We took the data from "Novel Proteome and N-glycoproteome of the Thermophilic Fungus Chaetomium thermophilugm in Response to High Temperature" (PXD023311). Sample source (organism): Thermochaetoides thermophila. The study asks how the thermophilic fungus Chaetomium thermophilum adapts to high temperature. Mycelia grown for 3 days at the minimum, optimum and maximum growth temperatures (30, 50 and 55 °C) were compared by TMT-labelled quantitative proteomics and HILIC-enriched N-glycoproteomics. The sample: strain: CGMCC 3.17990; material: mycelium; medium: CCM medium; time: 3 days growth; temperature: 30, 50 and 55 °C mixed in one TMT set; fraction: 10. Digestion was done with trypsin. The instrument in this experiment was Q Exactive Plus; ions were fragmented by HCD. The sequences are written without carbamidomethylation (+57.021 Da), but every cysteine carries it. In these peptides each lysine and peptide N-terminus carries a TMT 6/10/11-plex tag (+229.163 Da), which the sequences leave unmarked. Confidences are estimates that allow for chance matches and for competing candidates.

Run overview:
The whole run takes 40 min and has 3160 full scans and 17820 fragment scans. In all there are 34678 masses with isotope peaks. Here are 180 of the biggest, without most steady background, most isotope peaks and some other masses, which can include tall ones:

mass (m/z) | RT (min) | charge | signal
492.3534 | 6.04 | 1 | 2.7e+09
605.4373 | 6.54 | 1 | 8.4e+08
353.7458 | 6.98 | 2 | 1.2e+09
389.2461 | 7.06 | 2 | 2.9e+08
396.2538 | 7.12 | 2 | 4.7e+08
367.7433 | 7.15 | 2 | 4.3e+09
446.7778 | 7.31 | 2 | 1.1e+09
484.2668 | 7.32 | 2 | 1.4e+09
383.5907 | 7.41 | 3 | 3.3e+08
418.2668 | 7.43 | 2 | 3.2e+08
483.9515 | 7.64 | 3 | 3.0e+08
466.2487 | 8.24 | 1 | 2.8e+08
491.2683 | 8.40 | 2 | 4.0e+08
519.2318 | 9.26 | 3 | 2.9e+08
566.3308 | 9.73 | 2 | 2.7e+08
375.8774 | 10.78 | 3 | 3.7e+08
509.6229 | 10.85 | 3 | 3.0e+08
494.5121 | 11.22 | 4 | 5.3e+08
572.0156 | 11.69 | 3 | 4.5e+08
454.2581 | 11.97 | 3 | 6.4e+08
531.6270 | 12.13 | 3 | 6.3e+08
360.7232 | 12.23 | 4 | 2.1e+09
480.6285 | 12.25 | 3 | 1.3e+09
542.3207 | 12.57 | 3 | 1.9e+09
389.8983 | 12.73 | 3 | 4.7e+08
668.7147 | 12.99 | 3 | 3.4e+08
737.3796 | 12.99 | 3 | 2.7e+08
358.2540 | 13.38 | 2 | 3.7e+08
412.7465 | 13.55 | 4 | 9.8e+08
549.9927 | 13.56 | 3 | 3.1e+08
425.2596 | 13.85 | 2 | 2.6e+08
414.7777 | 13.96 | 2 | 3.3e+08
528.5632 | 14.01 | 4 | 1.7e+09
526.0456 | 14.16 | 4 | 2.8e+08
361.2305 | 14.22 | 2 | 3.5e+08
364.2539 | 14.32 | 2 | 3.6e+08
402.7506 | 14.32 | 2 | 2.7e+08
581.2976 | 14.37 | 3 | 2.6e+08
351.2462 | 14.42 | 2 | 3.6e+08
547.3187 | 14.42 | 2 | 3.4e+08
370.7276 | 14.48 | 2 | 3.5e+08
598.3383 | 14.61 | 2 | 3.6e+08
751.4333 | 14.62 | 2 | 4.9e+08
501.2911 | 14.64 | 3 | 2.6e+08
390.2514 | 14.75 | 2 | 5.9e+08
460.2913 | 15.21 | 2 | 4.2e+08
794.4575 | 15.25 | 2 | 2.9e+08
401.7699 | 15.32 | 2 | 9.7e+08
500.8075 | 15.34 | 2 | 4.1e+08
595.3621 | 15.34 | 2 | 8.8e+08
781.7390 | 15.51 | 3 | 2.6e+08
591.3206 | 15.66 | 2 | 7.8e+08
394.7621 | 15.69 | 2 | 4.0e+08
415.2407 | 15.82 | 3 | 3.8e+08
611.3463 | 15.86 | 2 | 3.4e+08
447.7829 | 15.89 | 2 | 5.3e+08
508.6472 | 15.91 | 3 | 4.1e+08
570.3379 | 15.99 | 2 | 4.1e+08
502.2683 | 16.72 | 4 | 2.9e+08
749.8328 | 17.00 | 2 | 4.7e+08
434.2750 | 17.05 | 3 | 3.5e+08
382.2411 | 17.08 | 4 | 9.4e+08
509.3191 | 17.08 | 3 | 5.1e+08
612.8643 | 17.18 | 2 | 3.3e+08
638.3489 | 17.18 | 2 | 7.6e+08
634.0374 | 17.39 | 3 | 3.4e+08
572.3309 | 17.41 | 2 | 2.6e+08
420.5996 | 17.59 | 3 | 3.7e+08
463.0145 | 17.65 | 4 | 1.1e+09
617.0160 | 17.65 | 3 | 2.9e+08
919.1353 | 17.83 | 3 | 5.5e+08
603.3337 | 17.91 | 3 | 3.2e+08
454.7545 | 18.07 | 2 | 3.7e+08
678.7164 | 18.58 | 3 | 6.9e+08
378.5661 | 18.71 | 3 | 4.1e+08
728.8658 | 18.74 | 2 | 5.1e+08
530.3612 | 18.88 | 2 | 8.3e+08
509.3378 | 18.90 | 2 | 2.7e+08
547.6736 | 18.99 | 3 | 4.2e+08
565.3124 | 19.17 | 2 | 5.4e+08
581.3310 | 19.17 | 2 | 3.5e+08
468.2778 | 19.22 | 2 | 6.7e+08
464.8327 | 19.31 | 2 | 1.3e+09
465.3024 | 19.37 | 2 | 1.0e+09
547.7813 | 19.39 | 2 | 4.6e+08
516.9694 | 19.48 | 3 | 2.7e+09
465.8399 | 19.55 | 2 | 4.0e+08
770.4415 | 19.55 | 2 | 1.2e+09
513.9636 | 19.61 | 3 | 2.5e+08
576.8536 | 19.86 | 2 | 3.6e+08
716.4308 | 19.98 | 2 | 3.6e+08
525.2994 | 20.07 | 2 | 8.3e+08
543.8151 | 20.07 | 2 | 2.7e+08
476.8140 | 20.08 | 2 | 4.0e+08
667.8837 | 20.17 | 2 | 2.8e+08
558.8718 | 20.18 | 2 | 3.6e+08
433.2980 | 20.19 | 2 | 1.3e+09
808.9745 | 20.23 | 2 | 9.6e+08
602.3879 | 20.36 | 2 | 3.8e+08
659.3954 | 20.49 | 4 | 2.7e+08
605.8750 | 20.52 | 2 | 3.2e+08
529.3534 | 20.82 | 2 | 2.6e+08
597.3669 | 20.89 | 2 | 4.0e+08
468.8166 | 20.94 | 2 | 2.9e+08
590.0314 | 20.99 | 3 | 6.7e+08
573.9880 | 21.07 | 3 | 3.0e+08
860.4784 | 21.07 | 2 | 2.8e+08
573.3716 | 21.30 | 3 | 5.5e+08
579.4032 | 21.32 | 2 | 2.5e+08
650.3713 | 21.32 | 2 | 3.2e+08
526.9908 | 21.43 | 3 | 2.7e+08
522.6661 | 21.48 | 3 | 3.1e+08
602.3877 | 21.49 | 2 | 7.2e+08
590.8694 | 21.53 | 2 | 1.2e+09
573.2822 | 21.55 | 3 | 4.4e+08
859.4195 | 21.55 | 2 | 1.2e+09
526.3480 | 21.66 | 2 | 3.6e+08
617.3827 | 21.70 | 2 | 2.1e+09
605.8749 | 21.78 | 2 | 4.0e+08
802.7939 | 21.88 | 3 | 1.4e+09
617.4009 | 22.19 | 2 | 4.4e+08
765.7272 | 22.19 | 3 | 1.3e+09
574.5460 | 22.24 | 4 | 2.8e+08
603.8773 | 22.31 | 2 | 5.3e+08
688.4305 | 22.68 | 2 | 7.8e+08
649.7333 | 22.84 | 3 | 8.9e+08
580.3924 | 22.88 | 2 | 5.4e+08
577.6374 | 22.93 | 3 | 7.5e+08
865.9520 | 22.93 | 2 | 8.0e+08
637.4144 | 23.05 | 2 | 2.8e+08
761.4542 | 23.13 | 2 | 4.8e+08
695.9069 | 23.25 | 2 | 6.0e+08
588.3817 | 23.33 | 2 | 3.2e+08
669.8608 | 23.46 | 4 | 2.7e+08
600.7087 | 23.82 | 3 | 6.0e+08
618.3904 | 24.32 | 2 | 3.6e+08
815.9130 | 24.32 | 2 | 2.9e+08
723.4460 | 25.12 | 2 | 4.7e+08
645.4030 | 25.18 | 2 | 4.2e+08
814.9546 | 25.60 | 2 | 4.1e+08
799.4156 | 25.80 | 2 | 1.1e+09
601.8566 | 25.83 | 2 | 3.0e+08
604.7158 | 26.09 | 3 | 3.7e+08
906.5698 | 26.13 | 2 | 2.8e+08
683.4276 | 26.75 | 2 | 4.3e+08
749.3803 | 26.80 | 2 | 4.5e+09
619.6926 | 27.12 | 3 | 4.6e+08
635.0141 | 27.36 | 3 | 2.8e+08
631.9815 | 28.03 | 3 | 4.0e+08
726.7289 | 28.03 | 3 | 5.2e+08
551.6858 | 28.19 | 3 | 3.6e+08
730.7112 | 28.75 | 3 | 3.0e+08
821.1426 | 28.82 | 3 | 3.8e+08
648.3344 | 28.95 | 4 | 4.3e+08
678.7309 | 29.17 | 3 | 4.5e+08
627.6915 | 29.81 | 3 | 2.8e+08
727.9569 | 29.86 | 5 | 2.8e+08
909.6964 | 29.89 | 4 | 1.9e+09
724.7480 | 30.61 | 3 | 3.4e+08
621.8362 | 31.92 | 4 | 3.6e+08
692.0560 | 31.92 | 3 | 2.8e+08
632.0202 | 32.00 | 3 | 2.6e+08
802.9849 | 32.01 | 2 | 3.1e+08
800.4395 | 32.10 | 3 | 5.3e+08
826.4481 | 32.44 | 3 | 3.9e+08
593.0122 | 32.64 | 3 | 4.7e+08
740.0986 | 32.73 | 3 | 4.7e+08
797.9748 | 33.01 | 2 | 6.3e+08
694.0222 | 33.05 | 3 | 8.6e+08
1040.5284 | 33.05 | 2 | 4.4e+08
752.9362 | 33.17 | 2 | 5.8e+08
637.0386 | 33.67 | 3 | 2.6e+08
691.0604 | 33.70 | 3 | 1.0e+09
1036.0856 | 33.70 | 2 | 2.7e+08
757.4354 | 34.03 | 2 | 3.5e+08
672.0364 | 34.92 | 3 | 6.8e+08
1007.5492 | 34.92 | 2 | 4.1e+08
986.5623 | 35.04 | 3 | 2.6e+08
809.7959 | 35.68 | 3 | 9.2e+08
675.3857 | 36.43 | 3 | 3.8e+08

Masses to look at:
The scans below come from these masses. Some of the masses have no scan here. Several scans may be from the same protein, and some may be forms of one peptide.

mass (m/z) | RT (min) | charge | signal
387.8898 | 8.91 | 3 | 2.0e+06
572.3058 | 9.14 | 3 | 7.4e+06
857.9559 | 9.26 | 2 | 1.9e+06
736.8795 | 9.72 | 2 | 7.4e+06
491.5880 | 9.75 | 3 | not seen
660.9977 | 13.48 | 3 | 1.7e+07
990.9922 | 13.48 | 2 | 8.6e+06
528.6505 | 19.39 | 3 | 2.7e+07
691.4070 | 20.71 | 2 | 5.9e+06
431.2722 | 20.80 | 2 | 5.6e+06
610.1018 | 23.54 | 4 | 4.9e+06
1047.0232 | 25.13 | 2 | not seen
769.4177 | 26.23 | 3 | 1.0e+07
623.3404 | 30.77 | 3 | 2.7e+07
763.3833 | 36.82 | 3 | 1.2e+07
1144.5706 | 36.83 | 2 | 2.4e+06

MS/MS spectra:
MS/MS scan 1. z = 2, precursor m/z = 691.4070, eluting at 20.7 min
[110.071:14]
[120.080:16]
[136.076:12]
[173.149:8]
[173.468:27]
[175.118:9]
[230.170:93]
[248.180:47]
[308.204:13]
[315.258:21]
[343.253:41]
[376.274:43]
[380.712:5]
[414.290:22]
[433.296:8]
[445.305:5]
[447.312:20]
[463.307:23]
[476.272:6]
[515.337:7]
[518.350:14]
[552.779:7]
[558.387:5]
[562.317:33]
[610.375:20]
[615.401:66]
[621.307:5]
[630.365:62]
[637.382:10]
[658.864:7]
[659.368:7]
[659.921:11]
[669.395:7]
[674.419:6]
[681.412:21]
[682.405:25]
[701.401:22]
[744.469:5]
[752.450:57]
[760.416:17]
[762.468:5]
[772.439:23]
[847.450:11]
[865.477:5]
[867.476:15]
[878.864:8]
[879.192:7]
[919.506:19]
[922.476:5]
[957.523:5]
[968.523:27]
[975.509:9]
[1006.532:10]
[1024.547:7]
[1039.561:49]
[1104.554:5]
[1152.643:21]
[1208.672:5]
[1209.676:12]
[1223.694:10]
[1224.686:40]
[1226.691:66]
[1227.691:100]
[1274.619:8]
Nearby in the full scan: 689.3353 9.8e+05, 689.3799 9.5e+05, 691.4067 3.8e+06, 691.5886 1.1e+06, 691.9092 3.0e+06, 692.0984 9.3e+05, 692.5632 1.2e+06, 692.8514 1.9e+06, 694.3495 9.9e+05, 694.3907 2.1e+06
Peptide: LATDAAFSK, 0.99
Fragment annotation: cleaved tag 230.17 | b4+ 630.37 | y5+ 752.45 | y8+ 1039.56 | y1+ 376.27 | b1+ 343.25 | y7+ 968.52 | precursor-H2O++ 682.41 | b6+ 772.44 | y2+ 463.31 | b2+ 414.29 | b5+ 701.40 | a1+ 315.26 | y4+ 681.41 | y3+ 610.38 | b7+ 919.51 | imm F 120.08 | y6+ 867.48 | b8+ 1006.53 | b3+ 515.34

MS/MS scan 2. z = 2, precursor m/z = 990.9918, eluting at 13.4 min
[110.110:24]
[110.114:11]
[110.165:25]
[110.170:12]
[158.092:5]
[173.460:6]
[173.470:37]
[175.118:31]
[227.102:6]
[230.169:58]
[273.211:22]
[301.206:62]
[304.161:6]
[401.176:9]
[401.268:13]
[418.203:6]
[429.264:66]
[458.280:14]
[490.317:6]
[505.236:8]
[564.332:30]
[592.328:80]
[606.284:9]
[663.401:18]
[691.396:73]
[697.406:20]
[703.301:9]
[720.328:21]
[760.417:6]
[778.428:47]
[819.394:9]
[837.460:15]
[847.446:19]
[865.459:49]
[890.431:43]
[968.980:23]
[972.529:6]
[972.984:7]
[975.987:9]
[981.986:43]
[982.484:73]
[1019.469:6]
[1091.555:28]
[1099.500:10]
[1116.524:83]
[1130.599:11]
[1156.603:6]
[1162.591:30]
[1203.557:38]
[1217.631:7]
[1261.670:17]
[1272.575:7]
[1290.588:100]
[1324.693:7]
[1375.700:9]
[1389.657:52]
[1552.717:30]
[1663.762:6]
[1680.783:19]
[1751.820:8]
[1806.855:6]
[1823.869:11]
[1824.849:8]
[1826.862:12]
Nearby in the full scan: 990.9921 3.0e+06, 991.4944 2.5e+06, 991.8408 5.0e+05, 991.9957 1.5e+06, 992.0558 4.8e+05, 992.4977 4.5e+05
Peptide: AQYVSSPEAVNTSNER, 0.99
Fragment annotation: y12+ 1290.59 | y10+ 1116.52 | b3+ 592.33 | precursor-NH3++ 982.48 | b4+ 691.40 | b2+ 429.26 | b1+ 301.21 | cleaved tag 230.17 | y13+ 1389.66 | b6+ 865.46 | b5+ 778.43 | precursor-H2O++ 981.99 | y8+ 890.43 | y11+ 1203.56 | y1+ 175.12 | a3+ 564.33 | y14+ 1552.72 | b9+ 1162.59 | b8+ 1091.56 | a1+ 273.21 | y6+ 720.33 | b6-H2O+ 847.45 | y15+ 1680.78 | a4+ 663.40 | b10+ 1261.67 | a6+ 837.46 | a2+ 401.27 | y10-NH3+ 1099.50 | y3-NH3+ 401.18 | y5+ 606.28 | y7+ 819.39 | y6-NH3+ 703.30 | b11+ 1375.70 | y4+ 505.24 | y12-H2O+ 1272.58 | b5-H2O+ 760.42 | y9+ 1019.47 | y15-NH3+ 1663.76 | y2+ 304.16 | y3+ 418.20 | internal PE 227.10 | b15+ 1806.86 | y1-NH3+ 158.09

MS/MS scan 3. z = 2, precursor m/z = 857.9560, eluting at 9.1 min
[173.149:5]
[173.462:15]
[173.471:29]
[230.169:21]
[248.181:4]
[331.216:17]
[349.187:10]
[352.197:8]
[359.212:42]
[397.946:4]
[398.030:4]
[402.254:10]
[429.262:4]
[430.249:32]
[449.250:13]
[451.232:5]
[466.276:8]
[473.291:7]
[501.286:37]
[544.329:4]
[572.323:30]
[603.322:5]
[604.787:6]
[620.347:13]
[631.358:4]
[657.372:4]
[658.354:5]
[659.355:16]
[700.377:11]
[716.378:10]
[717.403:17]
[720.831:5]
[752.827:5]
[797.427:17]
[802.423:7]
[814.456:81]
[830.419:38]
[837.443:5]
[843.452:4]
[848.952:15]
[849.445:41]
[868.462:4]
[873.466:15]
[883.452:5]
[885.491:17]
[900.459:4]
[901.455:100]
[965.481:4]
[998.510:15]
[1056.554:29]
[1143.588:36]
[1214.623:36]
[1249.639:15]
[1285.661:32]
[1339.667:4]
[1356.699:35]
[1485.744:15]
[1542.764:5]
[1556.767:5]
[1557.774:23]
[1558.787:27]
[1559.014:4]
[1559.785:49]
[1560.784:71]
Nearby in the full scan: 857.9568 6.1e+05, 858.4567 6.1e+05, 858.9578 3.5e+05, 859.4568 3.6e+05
Peptide: EAAASGNAPPPGPPPR, 0.99
Fragment annotation: b8+ 901.46 | y8+ 814.46 | b1+ 359.21 | precursor-NH3++ 849.45 | b7+ 830.42 | b3+ 501.29 | y12+ 1143.59 | y13+ 1214.62 | y15+ 1356.70 | y14+ 1285.66 | b2+ 430.25 | b4+ 572.32 | y11+ 1056.55 | cleaved tag 230.17 | y7+ 717.40 | y9+ 885.49 | y8-NH3+ 797.43 | a1+ 331.22 | b5+ 659.36 | precursor-H2O++ 848.95 | b9+ 998.51 | b12+ 1249.64 | a8+ 873.47 | y4-NH3+ 449.25 | y6+ 620.35 | y7-NH3+ 700.38 | internal PPPG 349.19 | b6+ 716.38 | a2+ 402.25 | y4+ 466.28 | y3-NH3+ 352.20 | a7+ 802.42 | a3+ 473.29 | b8-H2O+ 883.45 | y6-NH3+ 603.32 | a5+ 631.36 | y15-NH3+ 1339.67 | y9-NH3+ 868.46 | a4+ 544.33

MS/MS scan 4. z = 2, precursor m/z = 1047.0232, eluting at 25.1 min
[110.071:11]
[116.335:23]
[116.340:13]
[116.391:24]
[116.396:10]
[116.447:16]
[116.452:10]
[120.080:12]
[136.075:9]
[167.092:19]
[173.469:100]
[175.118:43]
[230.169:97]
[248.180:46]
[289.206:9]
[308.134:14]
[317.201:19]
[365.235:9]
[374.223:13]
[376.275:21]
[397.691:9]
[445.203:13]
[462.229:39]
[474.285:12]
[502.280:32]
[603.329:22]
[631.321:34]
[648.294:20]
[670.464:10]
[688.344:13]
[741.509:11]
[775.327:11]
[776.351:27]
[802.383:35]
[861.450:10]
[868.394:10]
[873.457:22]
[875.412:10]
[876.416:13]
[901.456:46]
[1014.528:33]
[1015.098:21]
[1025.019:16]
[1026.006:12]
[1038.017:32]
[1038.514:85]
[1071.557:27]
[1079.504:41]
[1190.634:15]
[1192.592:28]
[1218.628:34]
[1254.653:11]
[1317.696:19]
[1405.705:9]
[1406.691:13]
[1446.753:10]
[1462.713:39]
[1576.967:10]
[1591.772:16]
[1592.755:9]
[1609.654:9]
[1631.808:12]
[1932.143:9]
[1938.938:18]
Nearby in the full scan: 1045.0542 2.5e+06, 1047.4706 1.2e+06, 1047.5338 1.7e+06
Peptide: SGQEGGGVLGFVQGETGER, 0.99
Fragment annotation: cleaved tag 230.17 | precursor-NH3++ 1038.51 | b8+ 901.46 | y1+ 175.12 | y10+ 1079.50 | y4+ 462.23 | y15+ 1462.71 | b7+ 802.38 | b4+ 631.32 | b11+ 1218.63 | b9+ 1014.53 | precursor-H2O++ 1038.02 | b3+ 502.28 | y11+ 1192.59 | y7+ 776.35 | b10+ 1071.56 | a4+ 603.33 | a8+ 873.46 | y6+ 648.29 | b1+ 317.20 | b12+ 1317.70 | y16+ 1591.77 | a11+ 1190.63 | b5+ 688.34 | b2+ 374.22 | y4-NH3+ 445.20 | imm F 120.08 | b15+ 1631.81 | a3+ 474.29 | y8+ 875.41 | y14+ 1405.71 | a1+ 289.21

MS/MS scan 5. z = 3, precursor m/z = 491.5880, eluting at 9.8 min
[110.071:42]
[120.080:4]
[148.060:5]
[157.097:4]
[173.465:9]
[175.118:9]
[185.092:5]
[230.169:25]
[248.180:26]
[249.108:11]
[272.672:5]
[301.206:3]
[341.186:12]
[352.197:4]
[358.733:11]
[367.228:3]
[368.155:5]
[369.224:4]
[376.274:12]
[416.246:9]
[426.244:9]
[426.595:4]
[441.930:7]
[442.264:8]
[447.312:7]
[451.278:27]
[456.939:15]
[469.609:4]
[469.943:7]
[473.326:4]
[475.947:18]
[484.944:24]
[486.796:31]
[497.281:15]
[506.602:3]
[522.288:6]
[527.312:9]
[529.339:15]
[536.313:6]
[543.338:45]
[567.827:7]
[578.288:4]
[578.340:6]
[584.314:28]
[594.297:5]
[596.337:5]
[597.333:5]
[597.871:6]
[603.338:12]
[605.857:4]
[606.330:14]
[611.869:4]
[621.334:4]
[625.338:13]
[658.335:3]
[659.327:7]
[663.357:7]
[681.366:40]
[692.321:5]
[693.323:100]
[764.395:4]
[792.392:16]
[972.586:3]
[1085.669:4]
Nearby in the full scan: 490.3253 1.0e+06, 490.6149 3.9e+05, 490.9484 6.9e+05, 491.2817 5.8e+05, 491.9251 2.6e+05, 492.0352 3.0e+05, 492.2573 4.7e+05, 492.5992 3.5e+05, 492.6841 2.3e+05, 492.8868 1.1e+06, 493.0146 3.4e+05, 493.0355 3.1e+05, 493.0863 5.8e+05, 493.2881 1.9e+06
Peptide: SSSSDVPSAGPPR, 0.99
Fragment annotation: b5+ 693.32 | y7+ 681.37 | y6+ 584.31 | cleaved tag 230.17 | b6+ 792.39 | y5+ 497.28 | y7++ 341.19 | y4+ 426.24 | y1+ 175.12 | y7-H2O+ 663.36 | y3+ 369.22 | a6+ 764.40 | y3-NH3+ 352.20

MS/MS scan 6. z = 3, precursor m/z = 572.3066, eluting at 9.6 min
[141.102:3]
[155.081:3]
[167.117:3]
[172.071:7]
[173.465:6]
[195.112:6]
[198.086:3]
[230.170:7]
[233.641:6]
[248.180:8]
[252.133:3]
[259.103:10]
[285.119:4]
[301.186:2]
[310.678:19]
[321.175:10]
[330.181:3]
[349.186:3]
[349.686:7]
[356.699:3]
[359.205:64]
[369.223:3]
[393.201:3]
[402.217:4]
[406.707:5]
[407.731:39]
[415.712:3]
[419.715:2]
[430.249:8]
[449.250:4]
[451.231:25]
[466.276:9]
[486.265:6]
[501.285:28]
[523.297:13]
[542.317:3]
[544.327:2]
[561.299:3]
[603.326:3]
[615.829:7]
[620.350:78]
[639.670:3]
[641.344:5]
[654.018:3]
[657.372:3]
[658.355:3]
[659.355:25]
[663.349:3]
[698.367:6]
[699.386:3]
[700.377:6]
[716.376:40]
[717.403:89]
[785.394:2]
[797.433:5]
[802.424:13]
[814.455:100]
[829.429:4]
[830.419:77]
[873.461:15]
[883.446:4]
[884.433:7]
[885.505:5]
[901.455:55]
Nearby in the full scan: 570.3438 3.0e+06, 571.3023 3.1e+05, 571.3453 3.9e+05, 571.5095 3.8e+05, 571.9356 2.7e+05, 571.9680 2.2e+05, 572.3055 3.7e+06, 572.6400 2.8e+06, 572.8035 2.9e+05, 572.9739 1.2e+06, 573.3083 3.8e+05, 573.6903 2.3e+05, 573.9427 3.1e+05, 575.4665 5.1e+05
The same neutral mass as scan 3, in a different charge state and at about the same time. Recurring here: scan 3's b5+, b6+, b7+, b8+, y4+, y6+, y7+ and y8+.
Peptide: EAAASGNAPPPGPPPR, 0.99
Fragment annotation: y8+ 814.46 | y7+ 717.40 | y6+ 620.35 | b7+ 830.42 | y7++ 359.21 | b8+ 901.46 | b6+ 716.38 | y8++ 407.73 | b3+ 501.29 | b5+ 659.36 | y6++ 310.68 | a8+ 873.46 | y5+ 523.30 | a7+ 802.42 | internal SGN 259.10 | y4+ 466.28 | b2+ 430.25 | internal GN 172.07 | b8-NH3+ 884.43 | cleaved tag 230.17 | internal PP 195.11 | b6-H2O+ 698.37 | y7-NH3+ 700.38 | y4++ 233.64 | y8-NH3+ 797.43 | b5-H2O+ 641.34 | b8-H2O+ 883.45 | y4-NH3+ 449.25 | internal PPPG 349.19 | internal PG 155.08 | internal PP-CO 167.12 | y3+ 369.22 | internal PPG 252.13 | y6-NH3+ 603.33

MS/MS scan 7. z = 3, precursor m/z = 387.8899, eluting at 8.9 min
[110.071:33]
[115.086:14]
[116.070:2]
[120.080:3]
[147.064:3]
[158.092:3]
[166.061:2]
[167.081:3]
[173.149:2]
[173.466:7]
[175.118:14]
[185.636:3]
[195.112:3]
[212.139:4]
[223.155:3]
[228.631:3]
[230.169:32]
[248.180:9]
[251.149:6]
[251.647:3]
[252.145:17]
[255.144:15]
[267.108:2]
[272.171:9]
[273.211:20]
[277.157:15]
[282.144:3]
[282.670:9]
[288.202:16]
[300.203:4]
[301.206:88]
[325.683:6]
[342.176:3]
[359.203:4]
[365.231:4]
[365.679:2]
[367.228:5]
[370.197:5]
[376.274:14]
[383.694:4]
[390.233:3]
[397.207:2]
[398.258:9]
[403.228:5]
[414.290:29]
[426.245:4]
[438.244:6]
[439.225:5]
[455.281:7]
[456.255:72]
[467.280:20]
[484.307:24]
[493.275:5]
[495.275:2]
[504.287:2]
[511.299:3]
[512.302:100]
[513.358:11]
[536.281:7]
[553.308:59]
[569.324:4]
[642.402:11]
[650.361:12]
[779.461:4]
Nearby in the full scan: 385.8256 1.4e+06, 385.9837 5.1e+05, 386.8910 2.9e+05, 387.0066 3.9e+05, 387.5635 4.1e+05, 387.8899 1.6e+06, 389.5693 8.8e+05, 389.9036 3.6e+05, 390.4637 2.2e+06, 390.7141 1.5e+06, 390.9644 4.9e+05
Peptide: APNPPPSPR, 0.99
Fragment annotation: b3+ 512.30 | b1+ 301.21 | y4+ 456.26 | y5+ 553.31 | cleaved tag 230.17 | a3+ 484.31 | a1+ 273.21 | y5++ 277.16 | y2-NH3+ 255.14 | y1+ 175.12 | y6+ 650.36 | b2+ 398.26 | y2+ 272.17 | y5-NH3+ 536.28 | y4-H2O+ 438.24 | y6++ 325.68 | y4-NH3+ 439.23 | y3+ 359.20 | y1-NH3+ 158.09 | y3-NH3+ 342.18 | internal PPS 282.14 | y4++ 228.63 | internal PP 195.11 | b3-NH3+ 495.28

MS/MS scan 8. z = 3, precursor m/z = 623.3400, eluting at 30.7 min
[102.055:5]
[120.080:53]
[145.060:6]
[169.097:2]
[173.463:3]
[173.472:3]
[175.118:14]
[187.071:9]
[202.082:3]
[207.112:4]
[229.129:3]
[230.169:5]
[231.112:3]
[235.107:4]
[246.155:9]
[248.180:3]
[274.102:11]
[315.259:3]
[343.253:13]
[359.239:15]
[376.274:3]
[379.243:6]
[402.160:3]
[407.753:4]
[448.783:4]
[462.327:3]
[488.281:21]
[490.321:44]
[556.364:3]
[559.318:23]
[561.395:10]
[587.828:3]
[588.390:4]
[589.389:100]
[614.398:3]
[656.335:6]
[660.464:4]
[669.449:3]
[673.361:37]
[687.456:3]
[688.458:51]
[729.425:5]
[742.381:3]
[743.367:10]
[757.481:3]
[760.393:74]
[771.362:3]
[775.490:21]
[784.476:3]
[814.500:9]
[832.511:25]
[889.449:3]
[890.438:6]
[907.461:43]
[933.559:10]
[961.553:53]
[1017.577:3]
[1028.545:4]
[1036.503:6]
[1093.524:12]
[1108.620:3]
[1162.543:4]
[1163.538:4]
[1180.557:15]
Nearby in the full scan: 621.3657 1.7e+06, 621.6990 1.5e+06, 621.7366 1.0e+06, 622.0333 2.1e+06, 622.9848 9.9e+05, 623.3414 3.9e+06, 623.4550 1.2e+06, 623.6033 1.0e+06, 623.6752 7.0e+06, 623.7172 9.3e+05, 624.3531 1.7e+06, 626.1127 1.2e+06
Peptide: LFVVSGEFSNAEIAR, 0.99
Fragment annotation: b3+ 589.39 | y7+ 760.39 | b7+ 961.55 | imm F 120.08 | b4+ 688.46 | b2+ 490.32 | y8+ 907.46 | y6+ 673.36 | b6+ 832.51 | y5+ 559.32 | b5+ 775.49 | y4+ 488.28 | y11+ 1180.56 | y3+ 359.24 | y1+ 175.12 | b1+ 343.25 | y10+ 1093.52 | internal SGE 274.10 | a7+ 933.56 | y7-NH3+ 743.37 | a3+ 561.40 | y2+ 246.16 | b6-H2O+ 814.50 | internal GE 187.07 | y9+ 1036.50 | y8-NH3+ 890.44 | internal SG 145.06 | y6-NH3+ 656.34 | cleaved tag 230.17 | imm E 102.06 | y11-NH3+ 1163.54 | a4+ 660.46 | internal FS-CO 207.11 | internal FS 235.11 | y11-H2O+ 1162.54 | b8+ 1108.62 | internal SNAE 402.16 | y7-H2O+ 742.38 | a2+ 462.33 | internal SN 202.08 | y2-NH3+ 229.13 | b5-H2O+ 757.48 | a1+ 315.26 | y8-H2O+ 889.45
Likely co-fragmented peptide: IVGGLDEDLDLQVVR (3+), giving b4+ 556.36 | y5+ 614.40 | b5+ 669.45 | y6+ 729.43 | b6+ 784.48 | b8+ 1028.55

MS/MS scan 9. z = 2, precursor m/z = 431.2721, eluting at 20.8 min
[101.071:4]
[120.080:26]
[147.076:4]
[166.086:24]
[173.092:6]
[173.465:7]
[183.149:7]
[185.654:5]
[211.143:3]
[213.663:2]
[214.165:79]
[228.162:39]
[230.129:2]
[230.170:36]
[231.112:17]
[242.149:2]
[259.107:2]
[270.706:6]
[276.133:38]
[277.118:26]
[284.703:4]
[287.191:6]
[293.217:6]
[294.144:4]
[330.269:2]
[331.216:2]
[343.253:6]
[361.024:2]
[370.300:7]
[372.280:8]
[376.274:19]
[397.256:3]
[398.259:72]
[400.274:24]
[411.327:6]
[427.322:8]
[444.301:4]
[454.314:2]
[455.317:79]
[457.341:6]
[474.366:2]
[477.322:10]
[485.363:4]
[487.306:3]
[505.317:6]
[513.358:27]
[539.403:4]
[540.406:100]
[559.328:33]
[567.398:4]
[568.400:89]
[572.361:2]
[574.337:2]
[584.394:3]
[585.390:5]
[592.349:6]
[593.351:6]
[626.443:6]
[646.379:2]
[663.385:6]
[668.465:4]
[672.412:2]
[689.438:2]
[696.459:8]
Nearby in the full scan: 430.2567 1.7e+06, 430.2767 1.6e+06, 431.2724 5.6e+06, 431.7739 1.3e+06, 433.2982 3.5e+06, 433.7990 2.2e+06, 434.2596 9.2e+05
Peptide: unknown

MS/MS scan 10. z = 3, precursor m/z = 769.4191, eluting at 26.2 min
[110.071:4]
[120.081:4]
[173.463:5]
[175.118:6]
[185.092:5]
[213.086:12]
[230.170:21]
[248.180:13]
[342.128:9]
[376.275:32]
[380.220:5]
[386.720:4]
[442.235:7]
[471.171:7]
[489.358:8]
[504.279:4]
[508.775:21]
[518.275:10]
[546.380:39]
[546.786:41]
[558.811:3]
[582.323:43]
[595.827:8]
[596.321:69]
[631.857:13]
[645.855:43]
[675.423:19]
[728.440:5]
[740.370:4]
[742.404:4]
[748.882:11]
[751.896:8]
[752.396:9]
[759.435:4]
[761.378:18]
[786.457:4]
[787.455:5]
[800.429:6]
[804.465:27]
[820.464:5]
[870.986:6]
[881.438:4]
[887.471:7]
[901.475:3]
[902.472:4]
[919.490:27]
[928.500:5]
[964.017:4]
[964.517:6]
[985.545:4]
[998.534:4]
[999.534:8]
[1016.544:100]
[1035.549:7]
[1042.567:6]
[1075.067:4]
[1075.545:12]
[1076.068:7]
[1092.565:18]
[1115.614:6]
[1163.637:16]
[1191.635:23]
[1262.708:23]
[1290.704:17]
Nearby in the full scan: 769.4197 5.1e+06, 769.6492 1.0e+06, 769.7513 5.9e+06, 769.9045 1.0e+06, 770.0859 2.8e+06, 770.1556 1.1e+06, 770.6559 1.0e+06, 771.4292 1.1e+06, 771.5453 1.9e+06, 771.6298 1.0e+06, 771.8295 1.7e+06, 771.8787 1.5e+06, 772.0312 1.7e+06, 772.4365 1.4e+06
Peptide: RFPEFEGVVPDEEGLK, 0.99
Fragment annotation: y7+ 1016.54 | b8++ 596.32 | b9++ 645.86 | b7++ 546.79 | y3+ 546.38 | y1+ 376.28 | y5+ 804.47 | y6+ 919.49 | b8+ 1191.64 | a9+ 1262.71 | cleaved tag 230.17 | y7++ 508.78 | y4+ 675.42 | b7+ 1092.57 | b9+ 1290.70 | a8+ 1163.64 | b7-NH3+ 1075.55 | internal PD 213.09 | b6++ 518.28 | b11++ isotope 752.40 | internal PDE 342.13 | b11++ 751.90 | y2+ 489.36 | b6+ 1035.55 | internal PDEE 471.17 | y8+ 1115.61 | internal PD-CO 185.09 | b4++ 380.22 | y7-H2O+ 998.53 | y5-H2O+ 786.46 | y6-NH3+ 902.47 | b4+ 759.44 | imm F 120.08 | b4-NH3+ 742.40 | y6-H2O+ 901.48

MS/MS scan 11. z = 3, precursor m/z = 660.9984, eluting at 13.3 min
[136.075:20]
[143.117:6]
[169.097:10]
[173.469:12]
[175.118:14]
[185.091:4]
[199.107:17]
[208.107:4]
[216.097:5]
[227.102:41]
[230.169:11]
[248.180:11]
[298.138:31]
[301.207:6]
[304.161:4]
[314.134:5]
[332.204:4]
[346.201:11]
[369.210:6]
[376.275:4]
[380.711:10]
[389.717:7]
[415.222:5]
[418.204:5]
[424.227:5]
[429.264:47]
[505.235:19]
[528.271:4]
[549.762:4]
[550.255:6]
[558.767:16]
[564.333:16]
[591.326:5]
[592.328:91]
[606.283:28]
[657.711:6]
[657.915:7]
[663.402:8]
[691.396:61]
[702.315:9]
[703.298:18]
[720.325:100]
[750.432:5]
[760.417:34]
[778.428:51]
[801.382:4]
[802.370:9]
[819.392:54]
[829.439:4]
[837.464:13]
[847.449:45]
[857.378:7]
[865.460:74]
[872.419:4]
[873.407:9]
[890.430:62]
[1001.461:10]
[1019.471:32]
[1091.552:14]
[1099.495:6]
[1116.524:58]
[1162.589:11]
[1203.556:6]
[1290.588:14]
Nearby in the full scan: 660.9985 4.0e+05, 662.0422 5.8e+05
The same neutral mass as scan 2, at another charge and at about the same time. Recurring here: that scan's y5+, y6+, y7+, y8+, y9+, y10+, y11+ and y12+.
Peptide: AQYVSSPEAVNTSNER, 0.99
Fragment annotation: y6+ 720.33 | b3+ 592.33 | b6+ 865.46 | y8+ 890.43 | b4+ 691.40 | y10+ 1116.52 | y7+ 819.39 | b5+ 778.43 | b2+ 429.26 | b6-H2O+ 847.45 | internal PE 227.10 | b5-H2O+ 760.42 | y9+ 1019.47 | internal PEA 298.14 | y5+ 606.28 | imm Y 136.08 | y4+ 505.24 | y6-NH3+ 703.30 | internal PE-CO 199.11 | y10++ 558.77 | a3+ 564.33 | y12+ 1290.59 | y1+ 175.12 | b8+ 1091.55 | a6+ 837.46 | b9+ 1162.59 | cleaved tag 230.17 | y9-H2O+ 1001.46 | y6-H2O+ 702.32 | y8-NH3+ 873.41 | y7-NH3+ 802.37 | a4+ 663.40 | y10-NH3++ 550.26 | b1+ 301.21 | y11+ 1203.56 | y10-NH3+ 1099.50 | internal SPE 314.13 | a5+ 750.43 | y3+ 418.20 | internal NT 216.10 | y7-H2O+ 801.38 | y8-H2O+ 872.42 | internal SP 185.09 | y2+ 304.16 | y10-H2O++ 549.76

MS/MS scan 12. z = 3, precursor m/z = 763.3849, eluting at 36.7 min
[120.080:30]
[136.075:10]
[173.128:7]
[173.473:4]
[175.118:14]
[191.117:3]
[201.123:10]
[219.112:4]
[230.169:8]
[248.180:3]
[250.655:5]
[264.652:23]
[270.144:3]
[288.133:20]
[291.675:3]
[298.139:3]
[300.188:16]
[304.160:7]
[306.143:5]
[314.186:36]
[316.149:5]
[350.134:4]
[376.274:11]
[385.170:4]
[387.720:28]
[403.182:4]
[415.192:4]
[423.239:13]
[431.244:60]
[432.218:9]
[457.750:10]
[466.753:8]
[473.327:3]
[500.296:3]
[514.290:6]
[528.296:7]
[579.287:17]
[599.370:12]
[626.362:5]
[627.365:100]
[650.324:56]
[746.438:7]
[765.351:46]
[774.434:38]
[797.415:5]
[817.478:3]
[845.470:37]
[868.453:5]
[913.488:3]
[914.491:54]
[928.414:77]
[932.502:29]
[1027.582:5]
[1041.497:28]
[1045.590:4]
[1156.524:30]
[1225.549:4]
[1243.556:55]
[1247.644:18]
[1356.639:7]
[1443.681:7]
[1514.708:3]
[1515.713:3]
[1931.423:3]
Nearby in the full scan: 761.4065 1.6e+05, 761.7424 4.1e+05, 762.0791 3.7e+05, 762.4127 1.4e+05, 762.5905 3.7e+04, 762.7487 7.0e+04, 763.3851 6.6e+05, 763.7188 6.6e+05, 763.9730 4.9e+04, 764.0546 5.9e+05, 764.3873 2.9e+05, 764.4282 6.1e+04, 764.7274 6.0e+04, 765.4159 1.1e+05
Peptide: SNPVFASLSDLYDAFQER, 0.99
Fragment annotation: b4+ 627.37 | y7+ 928.41 | b2+ 431.24 | y5+ 650.32 | y10+ 1243.56 | b7-H2O+ 914.49 | y6+ 765.35 | b5+ 774.43 | b6+ 845.47 | imm F 120.08 | y9+ 1156.52 | b7+ 932.50 | y8+ 1041.50 | internal FAS-H2O 288.13 | b10+ 1247.64 | y4+ 579.29 | y1+ 175.12 | a4+ 599.37 | imm Y 136.08 | internal SL 201.12 | y3+ 432.22 | cleaved tag 230.17 | a5+ 746.44 | y2+ 304.16 | y12+ 1443.68 | b3+ 528.30 | y11+ 1356.64 | internal SL-CO 173.13 | internal LSD 316.15 | internal FAS 306.14 | b8-H2O+ 1027.58 | internal SLSD 403.18 | b8+ 1045.59 | internal FA 219.11 | y10-H2O+ 1225.55 | y3-NH3+ 415.19 | internal YDA 350.13 | a6+ 817.48 | y13+ isotope 1515.71 | internal FA-CO 191.12 | internal LSD-H2O 298.14 | y13+ 1514.71 | a3+ 500.30

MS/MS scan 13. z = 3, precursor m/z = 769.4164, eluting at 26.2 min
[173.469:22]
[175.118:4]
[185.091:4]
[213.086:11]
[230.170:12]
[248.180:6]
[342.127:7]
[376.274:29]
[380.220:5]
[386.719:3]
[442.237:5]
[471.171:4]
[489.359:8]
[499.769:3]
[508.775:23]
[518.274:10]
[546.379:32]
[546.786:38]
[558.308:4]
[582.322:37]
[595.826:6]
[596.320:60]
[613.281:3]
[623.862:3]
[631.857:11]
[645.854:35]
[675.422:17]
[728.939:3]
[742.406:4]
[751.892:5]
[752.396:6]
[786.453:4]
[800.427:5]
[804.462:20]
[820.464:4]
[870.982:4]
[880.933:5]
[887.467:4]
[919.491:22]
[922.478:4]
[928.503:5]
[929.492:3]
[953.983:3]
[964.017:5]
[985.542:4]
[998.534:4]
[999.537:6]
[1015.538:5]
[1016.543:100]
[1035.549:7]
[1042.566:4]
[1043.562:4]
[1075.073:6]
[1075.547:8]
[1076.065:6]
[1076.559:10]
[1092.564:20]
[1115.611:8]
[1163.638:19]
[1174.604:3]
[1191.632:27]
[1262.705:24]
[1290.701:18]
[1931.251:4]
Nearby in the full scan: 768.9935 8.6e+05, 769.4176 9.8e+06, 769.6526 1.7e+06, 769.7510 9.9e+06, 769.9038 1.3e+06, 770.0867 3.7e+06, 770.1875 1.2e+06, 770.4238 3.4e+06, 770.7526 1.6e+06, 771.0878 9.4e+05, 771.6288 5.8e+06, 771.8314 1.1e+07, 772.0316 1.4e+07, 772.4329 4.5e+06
The same precursor as scan 10 and at about the same time. Recurring here: scan 10's y2+, y3+, y4+, y5+, y6+, y7+, y7++ and y8+.
Peptide: RFPEFEGVVPDEEGLK, 0.99
Fragment annotation: y7+ 1016.54 | b8++ 596.32 | b7++ 546.79 | b9++ 645.85 | y3+ 546.38 | y1+ 376.27 | b8+ 1191.63 | a9+ 1262.71 | y7++ 508.78 | y6+ 919.49 | b7+ 1092.56 | y5+ 804.46 | a8+ 1163.64 | b9+ 1290.70 | y4+ 675.42 | cleaved tag 230.17 | internal PD 213.09 | b6++ 518.27 | b7-NH3+ isotope 1076.56 | y2+ 489.36 | y8+ 1115.61 | b7-NH3+ 1075.55 | b6+ 1035.55 | internal PDE 342.13 | b11++ isotope 752.40 | b11++ 751.89 | b4++ 380.22 | b13++ 880.93 | y7-H2O+ 998.53 | internal PD-CO 185.09 | internal PDEE 471.17 | b4-NH3+ 742.41 | y8++ 558.31 | y5-H2O+ 786.45 | b8-NH3+ 1174.60 | y7-H2O++ 499.77

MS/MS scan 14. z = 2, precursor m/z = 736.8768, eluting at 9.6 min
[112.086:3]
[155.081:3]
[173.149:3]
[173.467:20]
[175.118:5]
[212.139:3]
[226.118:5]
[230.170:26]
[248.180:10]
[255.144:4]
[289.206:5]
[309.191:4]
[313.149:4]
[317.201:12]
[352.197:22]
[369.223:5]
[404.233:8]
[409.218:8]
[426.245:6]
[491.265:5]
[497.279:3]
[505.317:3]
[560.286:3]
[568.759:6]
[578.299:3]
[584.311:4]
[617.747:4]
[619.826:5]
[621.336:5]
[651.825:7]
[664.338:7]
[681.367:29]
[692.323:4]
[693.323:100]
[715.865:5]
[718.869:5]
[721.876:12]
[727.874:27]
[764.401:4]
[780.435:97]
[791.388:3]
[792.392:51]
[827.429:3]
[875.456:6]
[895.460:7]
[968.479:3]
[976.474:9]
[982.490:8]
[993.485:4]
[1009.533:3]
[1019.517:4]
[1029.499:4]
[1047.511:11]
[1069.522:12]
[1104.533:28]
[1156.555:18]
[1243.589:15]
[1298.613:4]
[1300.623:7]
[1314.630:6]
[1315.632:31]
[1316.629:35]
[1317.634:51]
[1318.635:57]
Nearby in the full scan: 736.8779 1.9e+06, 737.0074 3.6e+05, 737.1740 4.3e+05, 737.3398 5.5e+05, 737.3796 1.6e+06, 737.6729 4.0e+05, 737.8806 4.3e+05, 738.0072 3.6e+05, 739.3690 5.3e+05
The same neutral mass as scan 5, in a different charge state and at about the same time. Recurring here: scan 5's b5+, b6+, y1+, y3+, y4+, y5+, y6+ and y7+.
Peptide: SSSSDVPSAGPPR, 0.99
Fragment annotation: b5+ 693.32 | y8+ 780.44 | b6+ 792.39 | y7+ 681.37 | b10+ 1104.53 | precursor-H2O++ 727.87 | cleaved tag 230.17 | y3-NH3+ 352.20 | y12+ 1156.56 | y11+ 1069.52 | b1+ 317.20 | b9+ 1047.51 | b8+ 976.47 | y4-NH3+ 409.22 | b2+ 404.23 | y10+ 982.49 | y7-NH3+ 664.34 | y9+ 895.46 | y4+ 426.25 | y1+ 175.12 | b3+ 491.27 | a1+ 289.21 | y3+ 369.22 | internal AGP 226.12 | a9+ 1019.52 | b9-H2O+ 1029.50 | a6+ 764.40 | y2-NH3+ 255.14 | internal PSAG 313.15 | y6+ 584.31 | b4+ 578.30 | internal GP 155.08 | imm R-NH3 112.09 | y5+ 497.28 | b4-H2O+ 560.29

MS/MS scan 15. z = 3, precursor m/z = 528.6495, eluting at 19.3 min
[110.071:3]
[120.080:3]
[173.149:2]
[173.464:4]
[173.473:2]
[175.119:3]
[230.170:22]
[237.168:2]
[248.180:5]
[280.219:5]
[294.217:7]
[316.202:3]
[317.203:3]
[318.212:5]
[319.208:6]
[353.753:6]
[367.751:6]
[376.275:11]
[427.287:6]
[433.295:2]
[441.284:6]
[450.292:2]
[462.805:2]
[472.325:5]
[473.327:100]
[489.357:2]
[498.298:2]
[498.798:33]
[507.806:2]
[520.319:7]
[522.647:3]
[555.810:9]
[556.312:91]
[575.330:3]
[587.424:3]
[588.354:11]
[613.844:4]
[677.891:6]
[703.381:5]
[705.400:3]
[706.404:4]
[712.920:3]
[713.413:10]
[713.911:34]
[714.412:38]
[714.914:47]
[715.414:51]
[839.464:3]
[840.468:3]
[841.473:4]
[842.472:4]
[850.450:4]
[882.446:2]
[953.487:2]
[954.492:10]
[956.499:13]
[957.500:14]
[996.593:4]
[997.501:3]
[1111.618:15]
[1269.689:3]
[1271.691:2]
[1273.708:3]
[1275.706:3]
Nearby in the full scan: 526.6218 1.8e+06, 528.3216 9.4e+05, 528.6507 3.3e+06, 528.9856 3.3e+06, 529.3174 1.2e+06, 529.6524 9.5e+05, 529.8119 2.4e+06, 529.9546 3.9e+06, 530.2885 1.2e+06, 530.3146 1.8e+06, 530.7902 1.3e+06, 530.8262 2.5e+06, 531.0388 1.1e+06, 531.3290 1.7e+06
Peptide: KFFDDPK, 0.99
Fragment annotation: y2+ 473.33 | b5++ 556.31 | b4++ 498.80 | cleaved tag 230.17 | b5+ 1111.62 | y1+ 376.28 | y3+ 588.35 | b1++ 294.22 | b3++ 441.28 | b2++ 367.75 | y4+ 703.38 | b4+ 996.59 | y5+ 850.45 | precursor-H2O+++ 522.65 | imm F 120.08 | b1+ 587.42 | y2++ 237.17

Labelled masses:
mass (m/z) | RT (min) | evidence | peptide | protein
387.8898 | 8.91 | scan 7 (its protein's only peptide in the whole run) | APNPPPSPR | DUF8035 domain-containing protein (G0S1R6) (rests on one peptide)
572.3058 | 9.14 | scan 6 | EAAASGNAPPPGPPPR | TIF32
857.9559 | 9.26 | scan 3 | EAAASGNAPPPGPPPR | TIF32
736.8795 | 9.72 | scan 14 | SSSSDVPSAGPPR | TIF32
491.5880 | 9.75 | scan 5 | SSSSDVPSAGPPR | TIF32
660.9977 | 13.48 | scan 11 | AQYVSSPEAVNTSNER | Cinnamyl-alcohol dehydrogenase-like protein (G0RZ36)
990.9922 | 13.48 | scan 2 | AQYVSSPEAVNTSNER | Cinnamyl-alcohol dehydrogenase-like protein (G0RZ36)
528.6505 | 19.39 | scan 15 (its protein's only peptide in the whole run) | KFFDDPK | Uncharacterized protein (G0SAZ6) (rests on one peptide)
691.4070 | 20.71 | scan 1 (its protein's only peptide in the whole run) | LATDAAFSK | Glycosyl transferase CAP10 domain-containing protein (G0SB68) (rests on one peptide)
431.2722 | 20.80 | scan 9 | unknown | -
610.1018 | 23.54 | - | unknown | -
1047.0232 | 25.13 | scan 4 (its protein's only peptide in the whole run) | SGQEGGGVLGFVQGETGER | Uncharacterized protein (G0S0R0) (rests on one peptide)
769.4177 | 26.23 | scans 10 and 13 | RFPEFEGVVPDEEGLK | Cinnamyl-alcohol dehydrogenase-like protein (G0RZ36)
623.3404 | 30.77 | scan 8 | LFVVSGEFSNAEIAR | Cinnamyl-alcohol dehydrogenase-like protein (G0RZ36)
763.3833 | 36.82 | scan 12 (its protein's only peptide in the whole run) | SNPVFASLSDLYDAFQER | Translocase of outer membrane 40 kDa subunit (G0S7S2) (rests on one peptide)
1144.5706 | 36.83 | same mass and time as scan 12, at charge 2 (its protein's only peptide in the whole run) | SNPVFASLSDLYDAFQER | Translocase of outer membrane 40 kDa subunit (G0S7S2) (rests on one peptide)

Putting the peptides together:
- Scans 2, 8, 10, 11 and 13: 3 peptides of Cinnamyl-alcohol dehydrogenase-like protein (CTHT_0001570, G0RZ36, Chaetomium thermophilum). These scans cover residues 208-223, 272-286 and 291-306 of its 349 residues.
- Scans 3, 5, 6 and 14: 2 peptides of Eukaryotic translation initiation factor 3 subunit A (TIF32, G0SHB1, Chaetomium thermophilum). These scans cover residues 973-985 and 1010-1025 of its 1086 residues.